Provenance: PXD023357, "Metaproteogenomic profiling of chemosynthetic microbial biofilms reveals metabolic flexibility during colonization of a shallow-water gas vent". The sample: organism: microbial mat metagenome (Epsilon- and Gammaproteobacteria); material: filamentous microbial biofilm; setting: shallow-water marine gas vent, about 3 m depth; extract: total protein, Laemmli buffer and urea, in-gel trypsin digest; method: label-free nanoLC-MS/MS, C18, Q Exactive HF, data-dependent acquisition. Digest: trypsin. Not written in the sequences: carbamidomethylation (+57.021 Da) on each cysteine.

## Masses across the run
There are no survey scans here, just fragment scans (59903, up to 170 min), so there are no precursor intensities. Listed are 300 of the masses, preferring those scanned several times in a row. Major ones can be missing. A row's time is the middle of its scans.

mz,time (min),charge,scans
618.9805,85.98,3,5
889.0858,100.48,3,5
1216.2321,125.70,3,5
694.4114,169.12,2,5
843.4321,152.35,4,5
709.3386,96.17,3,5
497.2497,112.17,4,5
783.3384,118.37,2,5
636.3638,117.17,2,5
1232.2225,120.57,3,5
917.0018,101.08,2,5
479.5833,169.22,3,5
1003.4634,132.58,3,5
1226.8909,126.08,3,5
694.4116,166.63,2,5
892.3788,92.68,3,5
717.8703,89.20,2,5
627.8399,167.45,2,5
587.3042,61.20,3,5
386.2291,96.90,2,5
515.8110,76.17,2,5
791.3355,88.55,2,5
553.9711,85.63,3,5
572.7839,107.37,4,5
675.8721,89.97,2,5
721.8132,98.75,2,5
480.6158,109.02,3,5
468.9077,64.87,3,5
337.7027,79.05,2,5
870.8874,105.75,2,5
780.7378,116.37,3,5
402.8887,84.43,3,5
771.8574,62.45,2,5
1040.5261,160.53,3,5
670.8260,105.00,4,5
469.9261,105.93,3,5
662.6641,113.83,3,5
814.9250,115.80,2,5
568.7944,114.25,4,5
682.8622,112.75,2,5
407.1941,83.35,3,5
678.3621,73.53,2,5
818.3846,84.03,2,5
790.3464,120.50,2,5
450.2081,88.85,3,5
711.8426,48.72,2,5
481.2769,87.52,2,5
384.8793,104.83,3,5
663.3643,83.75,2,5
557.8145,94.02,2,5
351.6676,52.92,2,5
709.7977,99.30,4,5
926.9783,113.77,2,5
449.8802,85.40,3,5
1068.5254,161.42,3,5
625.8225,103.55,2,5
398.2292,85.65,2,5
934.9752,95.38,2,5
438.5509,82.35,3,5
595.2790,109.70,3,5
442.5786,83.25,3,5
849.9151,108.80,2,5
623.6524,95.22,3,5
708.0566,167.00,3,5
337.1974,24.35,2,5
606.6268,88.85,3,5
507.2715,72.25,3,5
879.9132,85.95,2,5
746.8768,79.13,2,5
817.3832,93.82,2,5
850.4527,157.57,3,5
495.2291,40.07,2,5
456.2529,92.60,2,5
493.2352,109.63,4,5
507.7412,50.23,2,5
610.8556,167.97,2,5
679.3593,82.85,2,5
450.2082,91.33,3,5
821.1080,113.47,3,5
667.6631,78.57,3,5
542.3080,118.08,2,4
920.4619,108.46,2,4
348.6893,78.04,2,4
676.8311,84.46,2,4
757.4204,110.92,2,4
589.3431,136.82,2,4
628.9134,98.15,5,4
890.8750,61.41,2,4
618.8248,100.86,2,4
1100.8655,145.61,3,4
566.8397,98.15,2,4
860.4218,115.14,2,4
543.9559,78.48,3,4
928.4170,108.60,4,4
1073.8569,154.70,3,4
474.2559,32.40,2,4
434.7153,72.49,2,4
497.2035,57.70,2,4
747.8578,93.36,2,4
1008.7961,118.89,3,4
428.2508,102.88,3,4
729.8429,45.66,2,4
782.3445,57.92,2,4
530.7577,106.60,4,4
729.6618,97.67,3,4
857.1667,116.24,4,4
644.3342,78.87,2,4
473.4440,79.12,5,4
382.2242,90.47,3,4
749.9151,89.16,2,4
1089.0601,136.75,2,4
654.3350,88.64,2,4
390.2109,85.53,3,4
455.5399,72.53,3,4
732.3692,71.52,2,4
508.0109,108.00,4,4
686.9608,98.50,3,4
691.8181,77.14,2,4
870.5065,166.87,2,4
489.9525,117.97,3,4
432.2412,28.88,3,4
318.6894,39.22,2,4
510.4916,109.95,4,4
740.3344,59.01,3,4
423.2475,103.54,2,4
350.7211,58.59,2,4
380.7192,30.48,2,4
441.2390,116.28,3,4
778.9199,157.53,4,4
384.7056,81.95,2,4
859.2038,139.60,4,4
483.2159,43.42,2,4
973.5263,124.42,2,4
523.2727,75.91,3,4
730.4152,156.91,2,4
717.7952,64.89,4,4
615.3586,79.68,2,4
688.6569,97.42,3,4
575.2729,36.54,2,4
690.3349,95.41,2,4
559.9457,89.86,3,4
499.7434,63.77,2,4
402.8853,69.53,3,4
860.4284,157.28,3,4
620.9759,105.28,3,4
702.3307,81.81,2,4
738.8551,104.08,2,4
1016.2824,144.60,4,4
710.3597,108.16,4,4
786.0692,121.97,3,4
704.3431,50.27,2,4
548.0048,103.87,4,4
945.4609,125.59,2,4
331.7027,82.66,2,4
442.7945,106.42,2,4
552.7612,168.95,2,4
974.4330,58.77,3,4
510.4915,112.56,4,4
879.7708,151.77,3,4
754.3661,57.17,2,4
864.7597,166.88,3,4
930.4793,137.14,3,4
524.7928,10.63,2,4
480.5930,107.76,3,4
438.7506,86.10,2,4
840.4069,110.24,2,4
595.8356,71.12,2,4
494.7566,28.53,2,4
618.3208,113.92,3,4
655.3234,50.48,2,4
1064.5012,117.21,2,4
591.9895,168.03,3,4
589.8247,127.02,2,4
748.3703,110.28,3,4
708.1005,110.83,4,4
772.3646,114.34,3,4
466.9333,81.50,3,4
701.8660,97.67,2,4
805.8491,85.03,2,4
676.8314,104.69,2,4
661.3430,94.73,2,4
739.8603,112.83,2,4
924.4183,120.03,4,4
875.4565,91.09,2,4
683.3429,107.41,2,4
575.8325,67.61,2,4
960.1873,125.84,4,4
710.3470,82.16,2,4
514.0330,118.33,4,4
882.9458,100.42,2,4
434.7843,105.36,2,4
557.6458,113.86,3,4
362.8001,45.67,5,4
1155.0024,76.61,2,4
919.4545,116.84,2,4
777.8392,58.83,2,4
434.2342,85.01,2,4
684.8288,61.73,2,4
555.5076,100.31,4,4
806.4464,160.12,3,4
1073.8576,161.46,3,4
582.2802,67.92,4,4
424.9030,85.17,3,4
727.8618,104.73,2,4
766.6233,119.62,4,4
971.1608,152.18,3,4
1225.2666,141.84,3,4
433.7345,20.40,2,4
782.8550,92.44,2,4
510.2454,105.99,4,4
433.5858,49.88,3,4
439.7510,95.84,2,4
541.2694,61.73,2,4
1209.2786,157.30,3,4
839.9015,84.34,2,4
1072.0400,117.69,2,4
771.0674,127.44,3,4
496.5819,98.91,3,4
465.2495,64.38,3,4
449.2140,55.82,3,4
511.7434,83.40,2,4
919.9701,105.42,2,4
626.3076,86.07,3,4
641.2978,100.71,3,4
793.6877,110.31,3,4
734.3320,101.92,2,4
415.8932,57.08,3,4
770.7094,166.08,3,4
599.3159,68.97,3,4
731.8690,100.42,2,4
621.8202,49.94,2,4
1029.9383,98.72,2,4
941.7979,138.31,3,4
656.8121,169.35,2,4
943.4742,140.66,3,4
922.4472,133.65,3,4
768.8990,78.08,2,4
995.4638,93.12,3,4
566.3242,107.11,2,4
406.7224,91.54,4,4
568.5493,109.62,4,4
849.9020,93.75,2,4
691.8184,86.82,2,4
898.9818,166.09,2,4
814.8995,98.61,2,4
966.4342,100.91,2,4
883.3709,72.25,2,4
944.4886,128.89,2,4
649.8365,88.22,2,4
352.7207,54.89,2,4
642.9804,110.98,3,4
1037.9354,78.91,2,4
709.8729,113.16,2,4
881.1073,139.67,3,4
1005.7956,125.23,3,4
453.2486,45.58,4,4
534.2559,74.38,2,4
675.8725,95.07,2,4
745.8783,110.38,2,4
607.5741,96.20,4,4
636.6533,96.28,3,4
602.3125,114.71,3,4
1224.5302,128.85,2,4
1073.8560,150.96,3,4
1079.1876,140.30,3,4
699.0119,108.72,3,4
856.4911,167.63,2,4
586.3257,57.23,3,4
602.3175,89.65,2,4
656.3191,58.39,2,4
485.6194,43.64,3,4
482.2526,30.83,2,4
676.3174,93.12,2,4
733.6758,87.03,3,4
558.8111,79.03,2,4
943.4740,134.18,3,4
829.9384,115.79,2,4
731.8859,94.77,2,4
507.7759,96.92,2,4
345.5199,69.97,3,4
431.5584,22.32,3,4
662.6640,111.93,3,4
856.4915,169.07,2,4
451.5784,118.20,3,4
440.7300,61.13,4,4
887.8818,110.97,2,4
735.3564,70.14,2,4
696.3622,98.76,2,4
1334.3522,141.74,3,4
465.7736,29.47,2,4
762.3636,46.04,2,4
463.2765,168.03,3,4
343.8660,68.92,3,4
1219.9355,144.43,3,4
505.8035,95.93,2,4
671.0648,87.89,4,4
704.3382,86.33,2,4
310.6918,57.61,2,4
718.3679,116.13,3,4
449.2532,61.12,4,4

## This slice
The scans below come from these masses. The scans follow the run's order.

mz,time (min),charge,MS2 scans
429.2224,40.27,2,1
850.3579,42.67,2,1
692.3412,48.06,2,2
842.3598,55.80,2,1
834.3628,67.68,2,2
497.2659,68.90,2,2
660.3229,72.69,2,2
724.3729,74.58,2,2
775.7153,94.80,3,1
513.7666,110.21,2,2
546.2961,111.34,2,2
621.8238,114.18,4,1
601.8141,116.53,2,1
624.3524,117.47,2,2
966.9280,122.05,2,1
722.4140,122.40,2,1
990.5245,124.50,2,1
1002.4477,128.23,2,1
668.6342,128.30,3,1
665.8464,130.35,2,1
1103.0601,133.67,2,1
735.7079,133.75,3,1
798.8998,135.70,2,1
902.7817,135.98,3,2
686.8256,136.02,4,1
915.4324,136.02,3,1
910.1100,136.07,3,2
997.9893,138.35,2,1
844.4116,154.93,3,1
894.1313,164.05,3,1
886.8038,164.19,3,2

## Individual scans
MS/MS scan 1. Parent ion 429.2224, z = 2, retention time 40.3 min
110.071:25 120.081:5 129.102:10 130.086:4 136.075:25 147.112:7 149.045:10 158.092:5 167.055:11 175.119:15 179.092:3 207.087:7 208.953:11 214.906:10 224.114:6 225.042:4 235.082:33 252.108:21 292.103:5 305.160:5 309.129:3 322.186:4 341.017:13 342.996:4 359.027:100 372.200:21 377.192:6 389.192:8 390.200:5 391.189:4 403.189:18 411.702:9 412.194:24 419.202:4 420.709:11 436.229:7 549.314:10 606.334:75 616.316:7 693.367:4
Hits:
* NHGINFR 0.99
Peak identities: imm H 110.071; imm F 120.081; y1-NH3+ 158.092; y1+ 175.119; a2+ 224.114; b2-NH3+ 235.082; b2+ 252.108; b3-NH3+ 292.103; y2-NH3+ 305.160; b3+ 309.129; y2+ 322.186; y6++ 372.200; y3-NH3+ 419.202; precursor-NH3++ 420.709; y3+ 436.229; y4+ 549.314; y5+ 606.334

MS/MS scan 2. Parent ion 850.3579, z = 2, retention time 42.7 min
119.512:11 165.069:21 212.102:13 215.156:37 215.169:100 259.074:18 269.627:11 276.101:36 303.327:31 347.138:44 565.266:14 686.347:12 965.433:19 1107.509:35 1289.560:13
Hits:
* M[Oxidation]QAMDAATNNAGDM[Oxidation]VK 0.90
Peak identities: b2-CH4SO+ 212.102; b2-NH3+ 259.074; b2+ 276.101; b3+ 347.138; y5+ 565.266; y7-CH4SO+ 686.347; y9+ 965.433; y11+ 1107.509

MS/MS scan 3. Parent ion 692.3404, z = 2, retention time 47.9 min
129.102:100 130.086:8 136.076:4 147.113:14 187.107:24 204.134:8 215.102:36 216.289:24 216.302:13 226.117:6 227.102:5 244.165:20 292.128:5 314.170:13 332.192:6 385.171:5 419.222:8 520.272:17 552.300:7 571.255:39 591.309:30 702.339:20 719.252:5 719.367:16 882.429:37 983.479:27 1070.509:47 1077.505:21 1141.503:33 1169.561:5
Hits:
* VDVSTYQATSGAGK 0.99
Peak identities: y1-H2O+ 129.102; y1-NH3+ 130.086; imm Y 136.076; y1+ 147.113; a2+ 187.107; y2+ 204.134; b2+ 215.102; int. YQ 292.128; b3+ 314.170; y4+ 332.192; y5+ 419.222; y6+ 520.272; y7+ 591.309; y8-NH3+ 702.339; y8+ 719.367; y9+ 882.429; y10+ 983.479; y11+ 1070.509

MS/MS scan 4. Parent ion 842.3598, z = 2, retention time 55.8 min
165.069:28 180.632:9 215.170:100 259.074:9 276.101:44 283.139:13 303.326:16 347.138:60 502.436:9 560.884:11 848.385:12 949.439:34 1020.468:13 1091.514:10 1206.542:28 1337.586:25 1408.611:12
Against scan 2, this peptide measures about 16.00 Da lighter. The peaks in common include scan 2's b2+ and b3+. Moved by the same mass: that scan's y9+ to 949.439, y11+ to 1091.514.
Hits:
* M[Oxidation]QAMDAATNNAGDMVK 0.90
Peak identities: b2-NH3+ 259.074; b2+ 276.101; b3-CH4SO+ 283.139; b3+ 347.138; y8+ 848.385; y9+ 949.439; y10+ 1020.468; y11+ 1091.514; y12+ 1206.542; y13+ 1337.586; y14+ 1408.611

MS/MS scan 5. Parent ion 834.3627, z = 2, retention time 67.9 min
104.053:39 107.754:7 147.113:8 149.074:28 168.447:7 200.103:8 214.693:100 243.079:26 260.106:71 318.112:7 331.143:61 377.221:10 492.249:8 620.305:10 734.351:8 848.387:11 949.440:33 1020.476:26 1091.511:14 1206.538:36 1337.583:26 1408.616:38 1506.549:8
Relative to scan 4, the neutral mass is about 15.99 Da lighter. Shared peaks include that scan's y8+, y9+, y10+, y11+, y12+, y13+ and y14+. Shifted by that mass: that scan's b2+ to 260.106, b3+ to 331.143.
Hits:
* MQAMDAATNNAGDMVK 0.99
Peak identities: imm M 104.053; y1+ 147.113; int. QA 200.103; b2-NH3+ 243.079; b2+ 260.106; int. AMD 318.112; b3+ 331.143; y3+ 377.221; y4+ 492.249; y6+ 620.305; y7+ 734.351; y8+ 848.387; y9+ 949.440; y10+ 1020.476; y11+ 1091.511; y12+ 1206.538; y13+ 1337.583; y14+ 1408.616

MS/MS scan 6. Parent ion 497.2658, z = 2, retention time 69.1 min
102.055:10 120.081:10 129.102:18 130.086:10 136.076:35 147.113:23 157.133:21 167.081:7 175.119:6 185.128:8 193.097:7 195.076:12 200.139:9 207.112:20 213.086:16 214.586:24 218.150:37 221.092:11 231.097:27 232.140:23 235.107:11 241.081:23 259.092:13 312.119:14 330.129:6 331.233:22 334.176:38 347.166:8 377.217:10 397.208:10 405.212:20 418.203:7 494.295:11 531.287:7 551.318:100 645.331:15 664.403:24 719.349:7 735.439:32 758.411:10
Hits:
* EEAIGYLAK 0.99
Peak identities: a1+ 102.055; y1-H2O+ 129.102; y1-NH3+ 130.086; imm Y 136.076; y1+ 147.113; int. AI-CO 157.133; int. AI 185.128; int. GY-CO 193.097; y2-H2O+ 200.139; y2+ 218.150; int. GY 221.092; a2+ 231.097; b2-H2O+ 241.081; b2+ 259.092; b3-H2O+ 312.119; b3+ 330.129; y3+ 331.233; int. IGY 334.176; int. AIGY 405.212; y4+ 494.295; y5+ 551.318; y6+ 664.403; y7+ 735.439

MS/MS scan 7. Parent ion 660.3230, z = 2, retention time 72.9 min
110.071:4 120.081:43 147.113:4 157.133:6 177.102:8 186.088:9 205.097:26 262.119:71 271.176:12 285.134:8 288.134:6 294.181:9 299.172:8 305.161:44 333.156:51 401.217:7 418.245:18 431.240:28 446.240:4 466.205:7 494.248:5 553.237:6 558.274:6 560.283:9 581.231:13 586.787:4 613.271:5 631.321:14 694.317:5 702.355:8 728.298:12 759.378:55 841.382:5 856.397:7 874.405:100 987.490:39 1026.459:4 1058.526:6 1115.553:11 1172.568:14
Hits:
* FGGAIDGAAEHFK 0.99
Peak identities: imm H 110.071; imm F 120.081; y1+ 147.113; a2+ 177.102; int. GGA 186.088; b2+ 205.097; b3+ 262.119; int. HF 285.134; y2+ 294.181; int. GGAI 299.172; a4+ 305.161; b4+ 333.156; a5+ 418.245; y3+ 431.240; b5+ 446.240; y9++ 494.248; y11++ 558.274; y4+ 560.283; y12++ 586.787; y5+ 631.321; y6+ 702.355; y7+ 759.378; y8-H2O+ 856.397; y8+ 874.405; y9+ 987.490; b11+ 1026.459; y10+ 1058.526; y11+ 1115.553; y12+ 1172.568

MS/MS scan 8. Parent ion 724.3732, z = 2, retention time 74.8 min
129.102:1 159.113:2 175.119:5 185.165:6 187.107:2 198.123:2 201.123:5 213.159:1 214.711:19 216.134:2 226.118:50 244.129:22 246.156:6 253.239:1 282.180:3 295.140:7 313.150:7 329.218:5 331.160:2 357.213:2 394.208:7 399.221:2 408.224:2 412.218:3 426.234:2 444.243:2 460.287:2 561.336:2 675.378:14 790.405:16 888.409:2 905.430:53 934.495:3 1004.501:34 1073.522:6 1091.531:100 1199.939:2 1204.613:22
Hits:
* GSVISVDDNTVVSR 0.99
Peak identities: int. SV-CO 159.113; y1+ 175.119; int. VI-CO 185.165; int. SV 187.107; int. IS 201.123; int. VI 213.159; a3+ 216.134; b3-H2O+ 226.118; b3+ 244.129; a4+ 329.218; b4+ 357.213; b5-H2O+ 426.234; b5+ 444.243; y4+ 460.287; y5+ 561.336; y6+ 675.378; y7+ 790.405; y8-NH3+ 888.409; y8+ 905.430; y9+ 1004.501; y10-H2O+ 1073.522; y10+ 1091.531; y11+ 1204.613

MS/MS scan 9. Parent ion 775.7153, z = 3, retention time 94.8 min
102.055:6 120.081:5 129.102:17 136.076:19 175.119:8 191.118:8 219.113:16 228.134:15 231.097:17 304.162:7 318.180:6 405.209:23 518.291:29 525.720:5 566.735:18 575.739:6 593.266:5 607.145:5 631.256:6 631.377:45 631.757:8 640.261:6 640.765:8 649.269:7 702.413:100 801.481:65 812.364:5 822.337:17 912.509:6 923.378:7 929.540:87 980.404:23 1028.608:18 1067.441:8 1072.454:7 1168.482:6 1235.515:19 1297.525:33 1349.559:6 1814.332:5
Hits:
* YSRGENDTGSTEVQVALITER 0.99
Peak identities: imm E 102.055; imm Y 136.076; y1+ 175.119; int. VQ 228.134; int. TE 231.097; y2+ 304.162; y3+ 405.209; y4+ 518.291; b11-H2O++ 575.739; b5+ 593.266; y5+ 631.377; b12-H2O++ 640.261; b12-H2O++ isotope 640.765; b12++ 649.269; y6+ 702.413; y7+ 801.481; b15++ 812.364; b7+ 822.337; y8-NH3+ 912.509; b8+ 923.378; y8+ 929.540; b9+ 980.404; y9+ 1028.608; b10+ 1067.441; b11+ 1168.482; b12+ 1297.525

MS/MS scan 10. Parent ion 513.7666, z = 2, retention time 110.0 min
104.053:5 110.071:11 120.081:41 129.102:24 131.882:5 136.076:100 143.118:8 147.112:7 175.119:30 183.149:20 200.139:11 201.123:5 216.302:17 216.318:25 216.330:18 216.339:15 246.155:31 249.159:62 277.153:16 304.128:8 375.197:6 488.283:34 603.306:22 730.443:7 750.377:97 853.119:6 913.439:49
Hits:
* IYFDLEAR 0.99
Peak identities: imm F 120.081; imm Y 136.076; y1+ 175.119; y2+ 246.155; a2+ 249.159; b2+ 277.153; y3+ 375.197; y4+ 488.283; y5+ 603.306; y6+ 750.377; y7+ 913.439

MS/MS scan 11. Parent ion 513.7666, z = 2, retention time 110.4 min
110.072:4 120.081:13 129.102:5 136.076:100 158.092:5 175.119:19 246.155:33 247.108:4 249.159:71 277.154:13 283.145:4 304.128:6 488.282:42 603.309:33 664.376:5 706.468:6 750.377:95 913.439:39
The same precursor as scan 10 and at about the same time. Shared peaks include scan 10's b2+, y1+, y2+, y4+, y5+, y6+ and y7+.
Hits:
* IYFDLEAR 0.99
Peak identities: imm F 120.081; imm Y 136.076; y1-NH3+ 158.092; y1+ 175.119; y2+ 246.155; a2+ 249.159; b2+ 277.154; y4+ 488.282; y5+ 603.309; y6+ 750.377; y7+ 913.439

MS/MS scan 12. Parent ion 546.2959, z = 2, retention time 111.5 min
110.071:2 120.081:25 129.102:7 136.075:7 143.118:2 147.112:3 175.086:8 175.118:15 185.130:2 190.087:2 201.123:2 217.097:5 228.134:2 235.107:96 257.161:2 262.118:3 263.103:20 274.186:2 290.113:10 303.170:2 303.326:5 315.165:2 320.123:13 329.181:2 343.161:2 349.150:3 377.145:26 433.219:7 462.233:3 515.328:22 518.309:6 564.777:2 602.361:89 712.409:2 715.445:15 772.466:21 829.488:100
Hits:
* DFGGISGALVR 0.99
Peak identities: imm F 120.081; y1+ 175.118; int. AL 185.130; int. IS 201.123; int. GGI 228.134; a2+ 235.107; y2-NH3+ 257.161; int. FGG 262.118; b2+ 263.103; y2+ 274.186; int. GGIS 315.165; b3+ 320.123; int. ISGA 329.181; a4+ 349.150; b4+ 377.145; y5+ 515.328; y6+ 602.361; y7+ 715.445; y8+ 772.466; y9+ 829.488

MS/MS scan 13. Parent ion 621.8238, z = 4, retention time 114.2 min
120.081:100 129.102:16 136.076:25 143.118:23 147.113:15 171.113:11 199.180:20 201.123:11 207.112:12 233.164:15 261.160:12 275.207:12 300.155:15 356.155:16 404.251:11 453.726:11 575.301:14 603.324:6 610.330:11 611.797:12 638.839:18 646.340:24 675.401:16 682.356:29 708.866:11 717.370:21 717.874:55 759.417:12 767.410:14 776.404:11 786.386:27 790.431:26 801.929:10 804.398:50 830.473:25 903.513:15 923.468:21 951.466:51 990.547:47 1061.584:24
Hits:
* ERFLGNSFVASGGTASLDSAIEKK 0.99
Peak identities: imm F 120.081; y1-H2O+ 129.102; int. LG-CO 143.118; y1+ 147.113; int. LG 171.113; int. SL 201.123; int. FL-CO 233.164; int. FL 261.160; y2+ 275.207; y3+ 404.251; b5+ 603.324; y12++ 610.330; y13++ 638.839; y6+ 675.401; y14++ 682.356; y15-H2O++ 708.866; b6+ 717.370; y15++ 717.874; y16++ 767.410; a7+ 776.404; b7-H2O+ 786.386; y7+ 790.431; b7+ 804.398; y8+ 903.513; a8+ 923.468; b8+ 951.466; y9+ 990.547; y10+ 1061.584

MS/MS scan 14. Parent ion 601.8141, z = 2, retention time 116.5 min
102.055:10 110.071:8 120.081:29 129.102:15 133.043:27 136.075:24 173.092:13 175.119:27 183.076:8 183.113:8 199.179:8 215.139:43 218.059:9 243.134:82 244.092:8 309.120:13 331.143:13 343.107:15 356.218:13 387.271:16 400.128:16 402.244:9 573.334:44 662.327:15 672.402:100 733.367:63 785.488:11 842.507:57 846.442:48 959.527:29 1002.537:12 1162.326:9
Hits:
* EACGIVADLVR 0.99
Peak identities: a1+ 102.055; imm C(cam) 133.043; a2+ 173.092; y1+ 175.119; b2-H2O+ 183.076; int. CG 218.059; int. CGI 331.143; b3-H2O+ 343.107; y3+ 387.271; b4-H2O+ 400.128; y5+ 573.334; y6+ 672.402; y7+ 785.488; y8+ 842.507; y9+ 1002.537

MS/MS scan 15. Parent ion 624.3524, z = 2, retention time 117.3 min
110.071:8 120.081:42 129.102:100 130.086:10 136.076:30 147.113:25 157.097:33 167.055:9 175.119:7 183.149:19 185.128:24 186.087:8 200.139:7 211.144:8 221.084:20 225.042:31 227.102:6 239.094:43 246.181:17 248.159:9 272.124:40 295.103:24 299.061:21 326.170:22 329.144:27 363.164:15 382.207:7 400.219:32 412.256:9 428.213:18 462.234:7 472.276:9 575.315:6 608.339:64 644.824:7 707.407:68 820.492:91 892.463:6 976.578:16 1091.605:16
Hits:
* GVDGVIVGSAFVK 0.99
Peak identities: imm F 120.081; a2+ 129.102; y1-NH3+ 130.086; y1+ 147.113; b2+ 157.097; y2+ 246.181; b3+ 272.124; b4+ 329.144; int. GSAF 363.164; a5+ 400.219; b5+ 428.213; y6+ 608.339; y7+ 707.407; y8+ 820.492; y10+ 976.578; y11+ 1091.605

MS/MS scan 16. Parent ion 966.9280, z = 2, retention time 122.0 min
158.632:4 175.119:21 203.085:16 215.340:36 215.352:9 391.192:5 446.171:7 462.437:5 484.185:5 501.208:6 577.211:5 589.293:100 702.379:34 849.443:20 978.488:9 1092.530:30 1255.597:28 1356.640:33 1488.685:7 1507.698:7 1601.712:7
Hits:
* MAENMTYNEFLPTTDR 0.99
Peak identities: y1+ 175.119; b2+ 203.085; y3+ 391.192; b4+ 446.171; b5+ 577.211; y5+ 589.293; y6+ 702.379; y7+ 849.443; y8+ 978.488; y9+ 1092.530; y10+ 1255.597; y11+ 1356.640; y13+ 1601.712

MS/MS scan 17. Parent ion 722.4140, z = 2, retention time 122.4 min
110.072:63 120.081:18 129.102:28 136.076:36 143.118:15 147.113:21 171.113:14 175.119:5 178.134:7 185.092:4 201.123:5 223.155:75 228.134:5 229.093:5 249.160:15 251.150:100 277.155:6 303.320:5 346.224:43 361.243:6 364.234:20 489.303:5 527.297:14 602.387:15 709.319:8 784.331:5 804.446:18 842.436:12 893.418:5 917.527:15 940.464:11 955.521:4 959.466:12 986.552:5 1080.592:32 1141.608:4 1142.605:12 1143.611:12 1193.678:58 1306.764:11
Hits:
* HLLYISDLQTLK 0.99
Peak identities: imm H 110.072; y1-H2O+ 129.102; imm Y 136.076; y1+ 147.113; int. IS 201.123; a2+ 223.155; int. LY-CO 249.160; b2+ 251.150; int. LY 277.155; b3-H2O+ 346.224; y3+ 361.243; b3+ 364.234; y4+ 489.303; b4+ 527.297; y5+ 602.387; y7+ 804.446; b7+ 842.436; y8+ 917.527; b8+ 955.521; y9+ 1080.592; y10+ 1193.678; y11+ 1306.764

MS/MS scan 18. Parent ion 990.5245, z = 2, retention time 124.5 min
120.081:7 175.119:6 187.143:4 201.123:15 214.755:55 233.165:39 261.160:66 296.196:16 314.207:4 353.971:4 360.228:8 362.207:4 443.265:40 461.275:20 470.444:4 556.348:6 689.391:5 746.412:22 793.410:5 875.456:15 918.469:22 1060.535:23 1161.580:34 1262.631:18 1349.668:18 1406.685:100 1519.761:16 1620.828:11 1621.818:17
Hits:
* FIVTIGSTTGEQGSSNLIR 0.98
Peak identities: imm F 120.081; y1+ 175.119; int. VT 201.123; a2+ 233.165; b2+ 261.160; int. IVT-H2O 296.196; int. IVT 314.207; b3+ 360.228; b4-H2O+ 443.265; b4+ 461.275; b5-H2O+ 556.348; y6+ 689.391; y7+ 746.412; y10+ 1060.535; y11+ 1161.580; y12+ 1262.631; y13+ 1349.668; y14+ 1406.685; y15+ 1519.761; y16+ 1620.828; y16+ isotope 1621.818

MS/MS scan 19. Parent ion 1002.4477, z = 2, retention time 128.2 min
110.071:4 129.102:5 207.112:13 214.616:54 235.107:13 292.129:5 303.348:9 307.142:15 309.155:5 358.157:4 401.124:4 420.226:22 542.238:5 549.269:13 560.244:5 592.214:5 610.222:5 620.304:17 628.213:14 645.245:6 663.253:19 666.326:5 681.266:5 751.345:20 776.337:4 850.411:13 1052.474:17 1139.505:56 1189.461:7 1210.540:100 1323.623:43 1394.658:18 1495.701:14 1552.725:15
Hits:
* SFGCGTAIASSDVMAELCK 0.99
Peak identities: y1-H2O+ 129.102; a2+ 207.112; b2+ 235.107; b3+ 292.129; y2+ 307.142; y3+ 420.226; y4+ 549.269; b6-H2O+ 592.214; b6+ 610.222; y5+ 620.304; b7-H2O+ 663.253; b7+ 681.266; y6+ 751.345; b8-H2O+ 776.337; y7+ 850.411; y9+ 1052.474; y10+ 1139.505; y11+ 1210.540; y12+ 1323.623; y13+ 1394.658; y14+ 1495.701; y15+ 1552.725

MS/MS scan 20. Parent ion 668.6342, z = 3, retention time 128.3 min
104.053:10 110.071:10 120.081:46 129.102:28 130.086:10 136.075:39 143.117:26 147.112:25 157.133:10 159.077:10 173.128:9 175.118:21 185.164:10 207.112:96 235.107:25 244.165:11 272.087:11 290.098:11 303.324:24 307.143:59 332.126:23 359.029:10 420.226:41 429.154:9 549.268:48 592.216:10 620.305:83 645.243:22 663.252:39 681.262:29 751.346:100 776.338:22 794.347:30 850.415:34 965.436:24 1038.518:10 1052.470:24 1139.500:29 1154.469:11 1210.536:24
The same neutral mass as scan 19, in a different charge state and at about the same time. Recurring here: that scan's y3+, y4+, y5+, y6+, y7+, y9+, y10+ and y11+.
Hits:
* SFGCGTAIASSDVMAELCK 0.99
Peak identities: imm M 104.053; imm F 120.081; y1-H2O+ 129.102; y1-NH3+ 130.086; y1+ 147.112; int. GT 159.077; a2+ 207.112; b2+ 235.107; int. SSD-H2O 272.087; int. SSD 290.098; y2+ 307.143; int. MAE 332.126; y3+ 420.226; y4+ 549.268; b6-H2O+ 592.216; y5+ 620.305; b7-H2O+ 663.252; b7+ 681.262; y6+ 751.346; b8-H2O+ 776.338; b8+ 794.347; y7+ 850.415; y8+ 965.436; y9+ 1052.470; y10+ 1139.500; b12+ 1154.469; y11+ 1210.536

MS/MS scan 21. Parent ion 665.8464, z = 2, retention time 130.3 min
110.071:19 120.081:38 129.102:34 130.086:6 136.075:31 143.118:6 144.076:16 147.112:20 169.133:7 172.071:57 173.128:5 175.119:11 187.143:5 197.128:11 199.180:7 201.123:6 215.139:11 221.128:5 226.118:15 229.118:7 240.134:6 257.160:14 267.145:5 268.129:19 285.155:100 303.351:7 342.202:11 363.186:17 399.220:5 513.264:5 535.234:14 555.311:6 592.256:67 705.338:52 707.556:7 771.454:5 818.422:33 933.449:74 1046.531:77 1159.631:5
Hits: not identified

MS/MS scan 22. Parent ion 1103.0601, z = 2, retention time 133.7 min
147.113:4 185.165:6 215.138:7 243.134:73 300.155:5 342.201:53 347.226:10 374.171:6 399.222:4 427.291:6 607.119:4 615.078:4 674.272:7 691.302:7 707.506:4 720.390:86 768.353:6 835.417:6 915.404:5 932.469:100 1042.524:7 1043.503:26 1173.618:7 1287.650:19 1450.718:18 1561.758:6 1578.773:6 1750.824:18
Hits:
* LEVIGDQYNLQPDPFETVK 0.99
Peak identities: y1+ 147.113; a2+ 215.138; b2+ 243.134; b3+ 342.201; y3+ 347.226; int. PFE 374.171; int. EVIG 399.222; y6+ 720.390; y7+ 835.417; y8+ 932.469; y9-H2O+ 1042.524; y9-NH3+ 1043.503; y10+ 1173.618; y11+ 1287.650; y12+ 1450.718; y13-NH3+ 1561.758; y13+ 1578.773; y15+ 1750.824

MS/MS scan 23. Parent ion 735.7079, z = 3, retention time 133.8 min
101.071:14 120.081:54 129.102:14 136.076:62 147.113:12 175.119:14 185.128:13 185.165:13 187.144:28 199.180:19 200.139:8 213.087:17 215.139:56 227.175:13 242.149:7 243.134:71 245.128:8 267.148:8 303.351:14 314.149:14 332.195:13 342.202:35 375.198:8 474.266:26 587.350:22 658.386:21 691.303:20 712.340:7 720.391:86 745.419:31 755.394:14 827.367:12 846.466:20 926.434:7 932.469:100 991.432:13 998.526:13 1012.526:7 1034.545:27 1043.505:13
The same neutral mass as scan 22, in a different charge state and at about the same time. Shared peaks include scan 22's b2+, b3+, y1+, y6+ and y8+.
Hits:
* LEVIGDQYNLQPDPFETVK 0.90
Peak identities: imm Q 101.071; imm F 120.081; y1-H2O+ 129.102; imm Y 136.076; y1+ 147.113; int. PD 213.087; a2+ 215.139; int. LQ 242.149; b2+ 243.134; int. PF 245.128; b3+ 342.202; y6+ 720.391; b7+ 755.394; y8+ 932.469; y9-NH3+ 1043.505

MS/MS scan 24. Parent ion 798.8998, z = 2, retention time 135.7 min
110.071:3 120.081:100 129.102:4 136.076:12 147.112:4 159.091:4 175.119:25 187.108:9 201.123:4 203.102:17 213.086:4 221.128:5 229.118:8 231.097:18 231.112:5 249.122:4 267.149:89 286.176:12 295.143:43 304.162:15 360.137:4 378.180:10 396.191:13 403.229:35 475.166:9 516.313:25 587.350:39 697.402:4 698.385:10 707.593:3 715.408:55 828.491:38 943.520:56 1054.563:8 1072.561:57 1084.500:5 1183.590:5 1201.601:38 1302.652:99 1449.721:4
Hits: none found

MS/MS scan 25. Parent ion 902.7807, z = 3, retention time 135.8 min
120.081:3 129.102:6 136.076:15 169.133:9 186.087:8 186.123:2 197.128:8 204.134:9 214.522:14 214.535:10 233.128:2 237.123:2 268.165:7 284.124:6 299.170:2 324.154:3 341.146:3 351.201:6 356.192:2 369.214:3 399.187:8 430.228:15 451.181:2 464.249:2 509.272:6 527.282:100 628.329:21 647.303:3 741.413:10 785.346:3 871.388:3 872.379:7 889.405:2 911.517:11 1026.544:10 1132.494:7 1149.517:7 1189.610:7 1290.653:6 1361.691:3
Hits:
* ANLGPADYSPYPVATYDGILTPPEGK 0.99
Peak identities: y1-H2O+ 129.102; imm Y 136.076; int. PV-CO 169.133; b2+ 186.087; y2-H2O+ 186.123; int. PV 197.128; y2+ 204.134; int. LGP 268.165; int. PAD 284.124; b3+ 299.170; int. PPE 324.154; int. GPAD 341.146; b4+ 356.192; int. PVAT 369.214; y4+ 430.228; int. ATYD 451.181; y5-H2O+ 509.272; y5+ 527.282; y6+ 628.329; int. PVATYD 647.303; y7+ 741.413; b8-NH3+ 785.346; b9-H2O+ 871.388; b9-NH3+ 872.379; b9+ 889.405; y9+ 911.517; y10+ 1026.544; b11-NH3+ 1132.494; b11+ 1149.517; y11+ 1189.610; y12+ 1290.653; y13+ 1361.691

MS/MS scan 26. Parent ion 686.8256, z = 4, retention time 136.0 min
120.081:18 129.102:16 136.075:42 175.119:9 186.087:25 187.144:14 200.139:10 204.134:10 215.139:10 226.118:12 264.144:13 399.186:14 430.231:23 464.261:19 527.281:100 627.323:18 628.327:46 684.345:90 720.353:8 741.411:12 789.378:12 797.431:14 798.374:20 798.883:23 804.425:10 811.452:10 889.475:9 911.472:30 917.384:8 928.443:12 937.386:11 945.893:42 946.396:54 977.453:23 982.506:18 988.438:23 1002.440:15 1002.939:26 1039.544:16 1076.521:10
Hits:
* ANLGPADYSPYPVATYDGILTPPEGK + a calcium ion in place of two protons (+37.947 Da) (site open) 0.40
Peak identities: y1-H2O+ 129.102; imm Y 136.075; b2+ 186.087; y2+ 204.134; int. GPA 226.118; y5++ 264.144; y4+ 430.231; y5+ 527.281; y6+ 628.327; y7+ 741.411; y15-H2O++ 789.378; y15++ 798.374; y15++ isotope 798.883; y17++ 928.443

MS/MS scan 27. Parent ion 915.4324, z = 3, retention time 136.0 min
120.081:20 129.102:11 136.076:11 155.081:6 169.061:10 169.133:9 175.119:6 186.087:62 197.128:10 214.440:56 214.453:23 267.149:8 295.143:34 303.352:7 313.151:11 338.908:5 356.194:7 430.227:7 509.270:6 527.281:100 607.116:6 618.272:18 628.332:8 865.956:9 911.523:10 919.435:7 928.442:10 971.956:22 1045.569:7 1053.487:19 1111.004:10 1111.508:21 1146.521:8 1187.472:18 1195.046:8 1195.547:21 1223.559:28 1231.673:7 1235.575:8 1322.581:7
Hits:
* ANLGPADYSPYPVATYDGILTPPEGK plus a potassium ion in place of a proton (+37.956 Da), site not determined 0.40
Peak identities: y1-H2O+ 129.102; imm Y 136.076; int. GP 155.081; b2-NH3+ 169.061; int. PV-CO 169.133; b2+ 186.087; int. PV 197.128; b4+ 356.194; y4+ 430.227; y5-H2O+ 509.270; y5+ 527.281; y6+ 628.332; y9+ 911.523; y17-H2O++ 919.435; y17++ 928.442; y18++ 971.956; y19++ 1053.487; y20++ 1111.004; y20++ isotope 1111.508; y21++ 1146.521; y22++ 1195.046; y22++ isotope 1195.547; y23++ 1223.559

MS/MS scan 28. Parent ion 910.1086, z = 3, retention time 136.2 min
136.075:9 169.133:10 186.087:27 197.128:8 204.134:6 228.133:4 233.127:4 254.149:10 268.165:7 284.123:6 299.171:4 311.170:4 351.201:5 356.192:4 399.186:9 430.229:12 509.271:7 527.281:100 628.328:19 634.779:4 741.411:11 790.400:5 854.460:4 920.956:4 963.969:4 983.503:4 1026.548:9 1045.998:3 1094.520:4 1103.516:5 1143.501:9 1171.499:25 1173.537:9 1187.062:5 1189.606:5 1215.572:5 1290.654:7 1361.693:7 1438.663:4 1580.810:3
Relative to scan 25, the neutral mass is about 21.98 Da heavier. Recurring here: that scan's y4+, y5+, y6+, y7+, y10+, y11+, y12+ and y13+. Shifted by that mass: scan 25's b11+ to 1171.499.
Hits:
* ANLGPADYSPYPVATYDGILTPPEGK plus a sodium ion in place of a proton (+21.982 Da), site not determined 0.90
Peak identities: imm Y 136.075; int. PV-CO 169.133; b2+ 186.087; int. PV 197.128; y2+ 204.134; int. NL 228.133; int. LGP 268.165; int. PEG 284.123; b3+ 299.171; b4+ 356.192; y4+ 430.229; y5-H2O+ 509.271; y5+ 527.281; y6+ 628.328; y7+ 741.411; y10+ 1026.548; a11+ 1143.501; b11+ 1171.499; y22++ 1187.062; y11+ 1189.606; y23++ 1215.572; y12+ 1290.654; y13+ 1361.693; b14+ 1438.663

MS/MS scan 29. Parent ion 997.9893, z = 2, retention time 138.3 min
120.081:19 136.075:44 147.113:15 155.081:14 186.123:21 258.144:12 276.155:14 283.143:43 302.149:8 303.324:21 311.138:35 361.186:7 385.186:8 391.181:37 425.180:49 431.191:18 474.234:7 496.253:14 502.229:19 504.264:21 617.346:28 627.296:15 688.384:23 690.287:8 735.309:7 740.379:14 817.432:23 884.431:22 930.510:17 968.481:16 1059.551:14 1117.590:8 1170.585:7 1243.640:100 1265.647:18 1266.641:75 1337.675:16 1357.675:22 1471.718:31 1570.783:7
Hits:
* YFNVNNPSEIEALIDEK 0.99
Peak identities: imm F 120.081; imm Y 136.075; y1+ 147.113; y2-H2O+ 258.144; y2+ 276.155; a2+ 283.143; b2+ 311.138; int. FNV 361.186; y3+ 391.181; b3+ 425.180; y4+ 504.264; y5+ 617.346; int. PSEIEA 627.296; y6+ 688.384; b6-NH3+ 735.309; y7+ 817.432; y8+ 930.510; y9+ 1059.551; y11+ 1243.640; y12+ 1357.675; y13+ 1471.718; y14+ 1570.783

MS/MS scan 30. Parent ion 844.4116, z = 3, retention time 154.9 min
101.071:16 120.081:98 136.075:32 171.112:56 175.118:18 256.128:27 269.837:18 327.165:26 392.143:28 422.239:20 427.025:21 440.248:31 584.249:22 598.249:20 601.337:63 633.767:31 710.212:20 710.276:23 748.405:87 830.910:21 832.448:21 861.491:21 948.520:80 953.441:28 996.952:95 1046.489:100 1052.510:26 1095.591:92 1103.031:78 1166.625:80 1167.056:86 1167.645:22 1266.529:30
Hits:
* TPGALVSMDDGEAVAFSIFNLQAR and a sodium ion in place of a proton (+21.982 Da), position not fixed by the fragments 0.90
Peak identities: imm Q 101.071; imm F 120.081; a2+ 171.112; y1+ 175.118; b3+ 256.128; b4+ 327.165; b5-H2O+ 422.239; b5+ 440.248; y5+ 601.337; y6+ 748.405; y7+ 861.491; y8+ 948.520; y17++ 953.441; y18++ 996.952; y19++ 1046.489; y9+ 1095.591; y20++ 1103.031; y10+ 1166.625; y22++ 1167.056; b13+ 1266.529

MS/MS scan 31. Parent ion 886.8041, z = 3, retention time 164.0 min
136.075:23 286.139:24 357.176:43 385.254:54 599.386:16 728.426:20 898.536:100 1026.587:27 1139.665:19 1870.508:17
Hits:
* DLGAAPSPFNSWLYIQGLETLPLR 0.90
Peak identities: imm Y 136.075; b3+ 286.139; b4+ 357.176; y3+ 385.254; y5+ 599.386; y6+ 728.426; y8+ 898.536; y9+ 1026.587; y10+ 1139.665

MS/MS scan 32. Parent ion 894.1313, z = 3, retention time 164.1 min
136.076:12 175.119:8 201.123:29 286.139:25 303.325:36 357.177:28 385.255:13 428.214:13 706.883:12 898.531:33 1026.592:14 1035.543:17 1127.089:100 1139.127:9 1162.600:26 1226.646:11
Hits: not identified

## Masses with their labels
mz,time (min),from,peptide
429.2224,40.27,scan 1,NHGINFR
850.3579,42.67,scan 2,M[Oxidation]QAMDAATNNAGDM[Oxidation]VK
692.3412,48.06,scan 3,VDVSTYQATSGAGK
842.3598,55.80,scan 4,M[Oxidation]QAMDAATNNAGDMVK
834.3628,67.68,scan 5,MQAMDAATNNAGDMVK
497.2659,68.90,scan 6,EEAIGYLAK
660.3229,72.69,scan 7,FGGAIDGAAEHFK
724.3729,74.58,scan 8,GSVISVDDNTVVSR
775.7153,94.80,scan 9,YSRGENDTGSTEVQVALITER
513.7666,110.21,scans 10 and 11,IYFDLEAR
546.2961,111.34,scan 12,DFGGISGALVR
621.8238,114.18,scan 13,ERFLGNSFVASGGTASLDSAIEKK
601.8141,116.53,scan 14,EACGIVADLVR
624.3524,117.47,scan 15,GVDGVIVGSAFVK
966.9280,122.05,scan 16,MAENMTYNEFLPTTDR
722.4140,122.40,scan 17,HLLYISDLQTLK
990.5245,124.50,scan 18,FIVTIGSTTGEQGSSNLIR
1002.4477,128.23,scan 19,SFGCGTAIASSDVMAELCK
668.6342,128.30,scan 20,SFGCGTAIASSDVMAELCK
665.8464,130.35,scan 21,unlabelled
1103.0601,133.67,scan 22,LEVIGDQYNLQPDPFETVK
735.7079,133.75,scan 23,LEVIGDQYNLQPDPFETVK
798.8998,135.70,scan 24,unlabelled
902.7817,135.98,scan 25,ANLGPADYSPYPVATYDGILTPPEGK
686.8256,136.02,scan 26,ANLGPADYSPYPVATYDGILTPPEGK with a calcium ion in place of two protons (+37.947 Da) (unlocalised) (only a guess)
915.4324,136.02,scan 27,ANLGPADYSPYPVATYDGILTPPEGK + a potassium ion in place of a proton (+37.956 Da) (site open) (only a guess)
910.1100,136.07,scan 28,"ANLGPADYSPYPVATYDGILTPPEGK plus a sodium ion in place of a proton (+21.982 Da), site not determined"
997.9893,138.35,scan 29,YFNVNNPSEIEALIDEK
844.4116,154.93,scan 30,TPGALVSMDDGEAVAFSIFNLQAR + a sodium ion in place of a proton (+21.982 Da) (site open)
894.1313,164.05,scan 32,unlabelled
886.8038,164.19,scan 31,DLGAAPSPFNSWLYIQGLETLPLR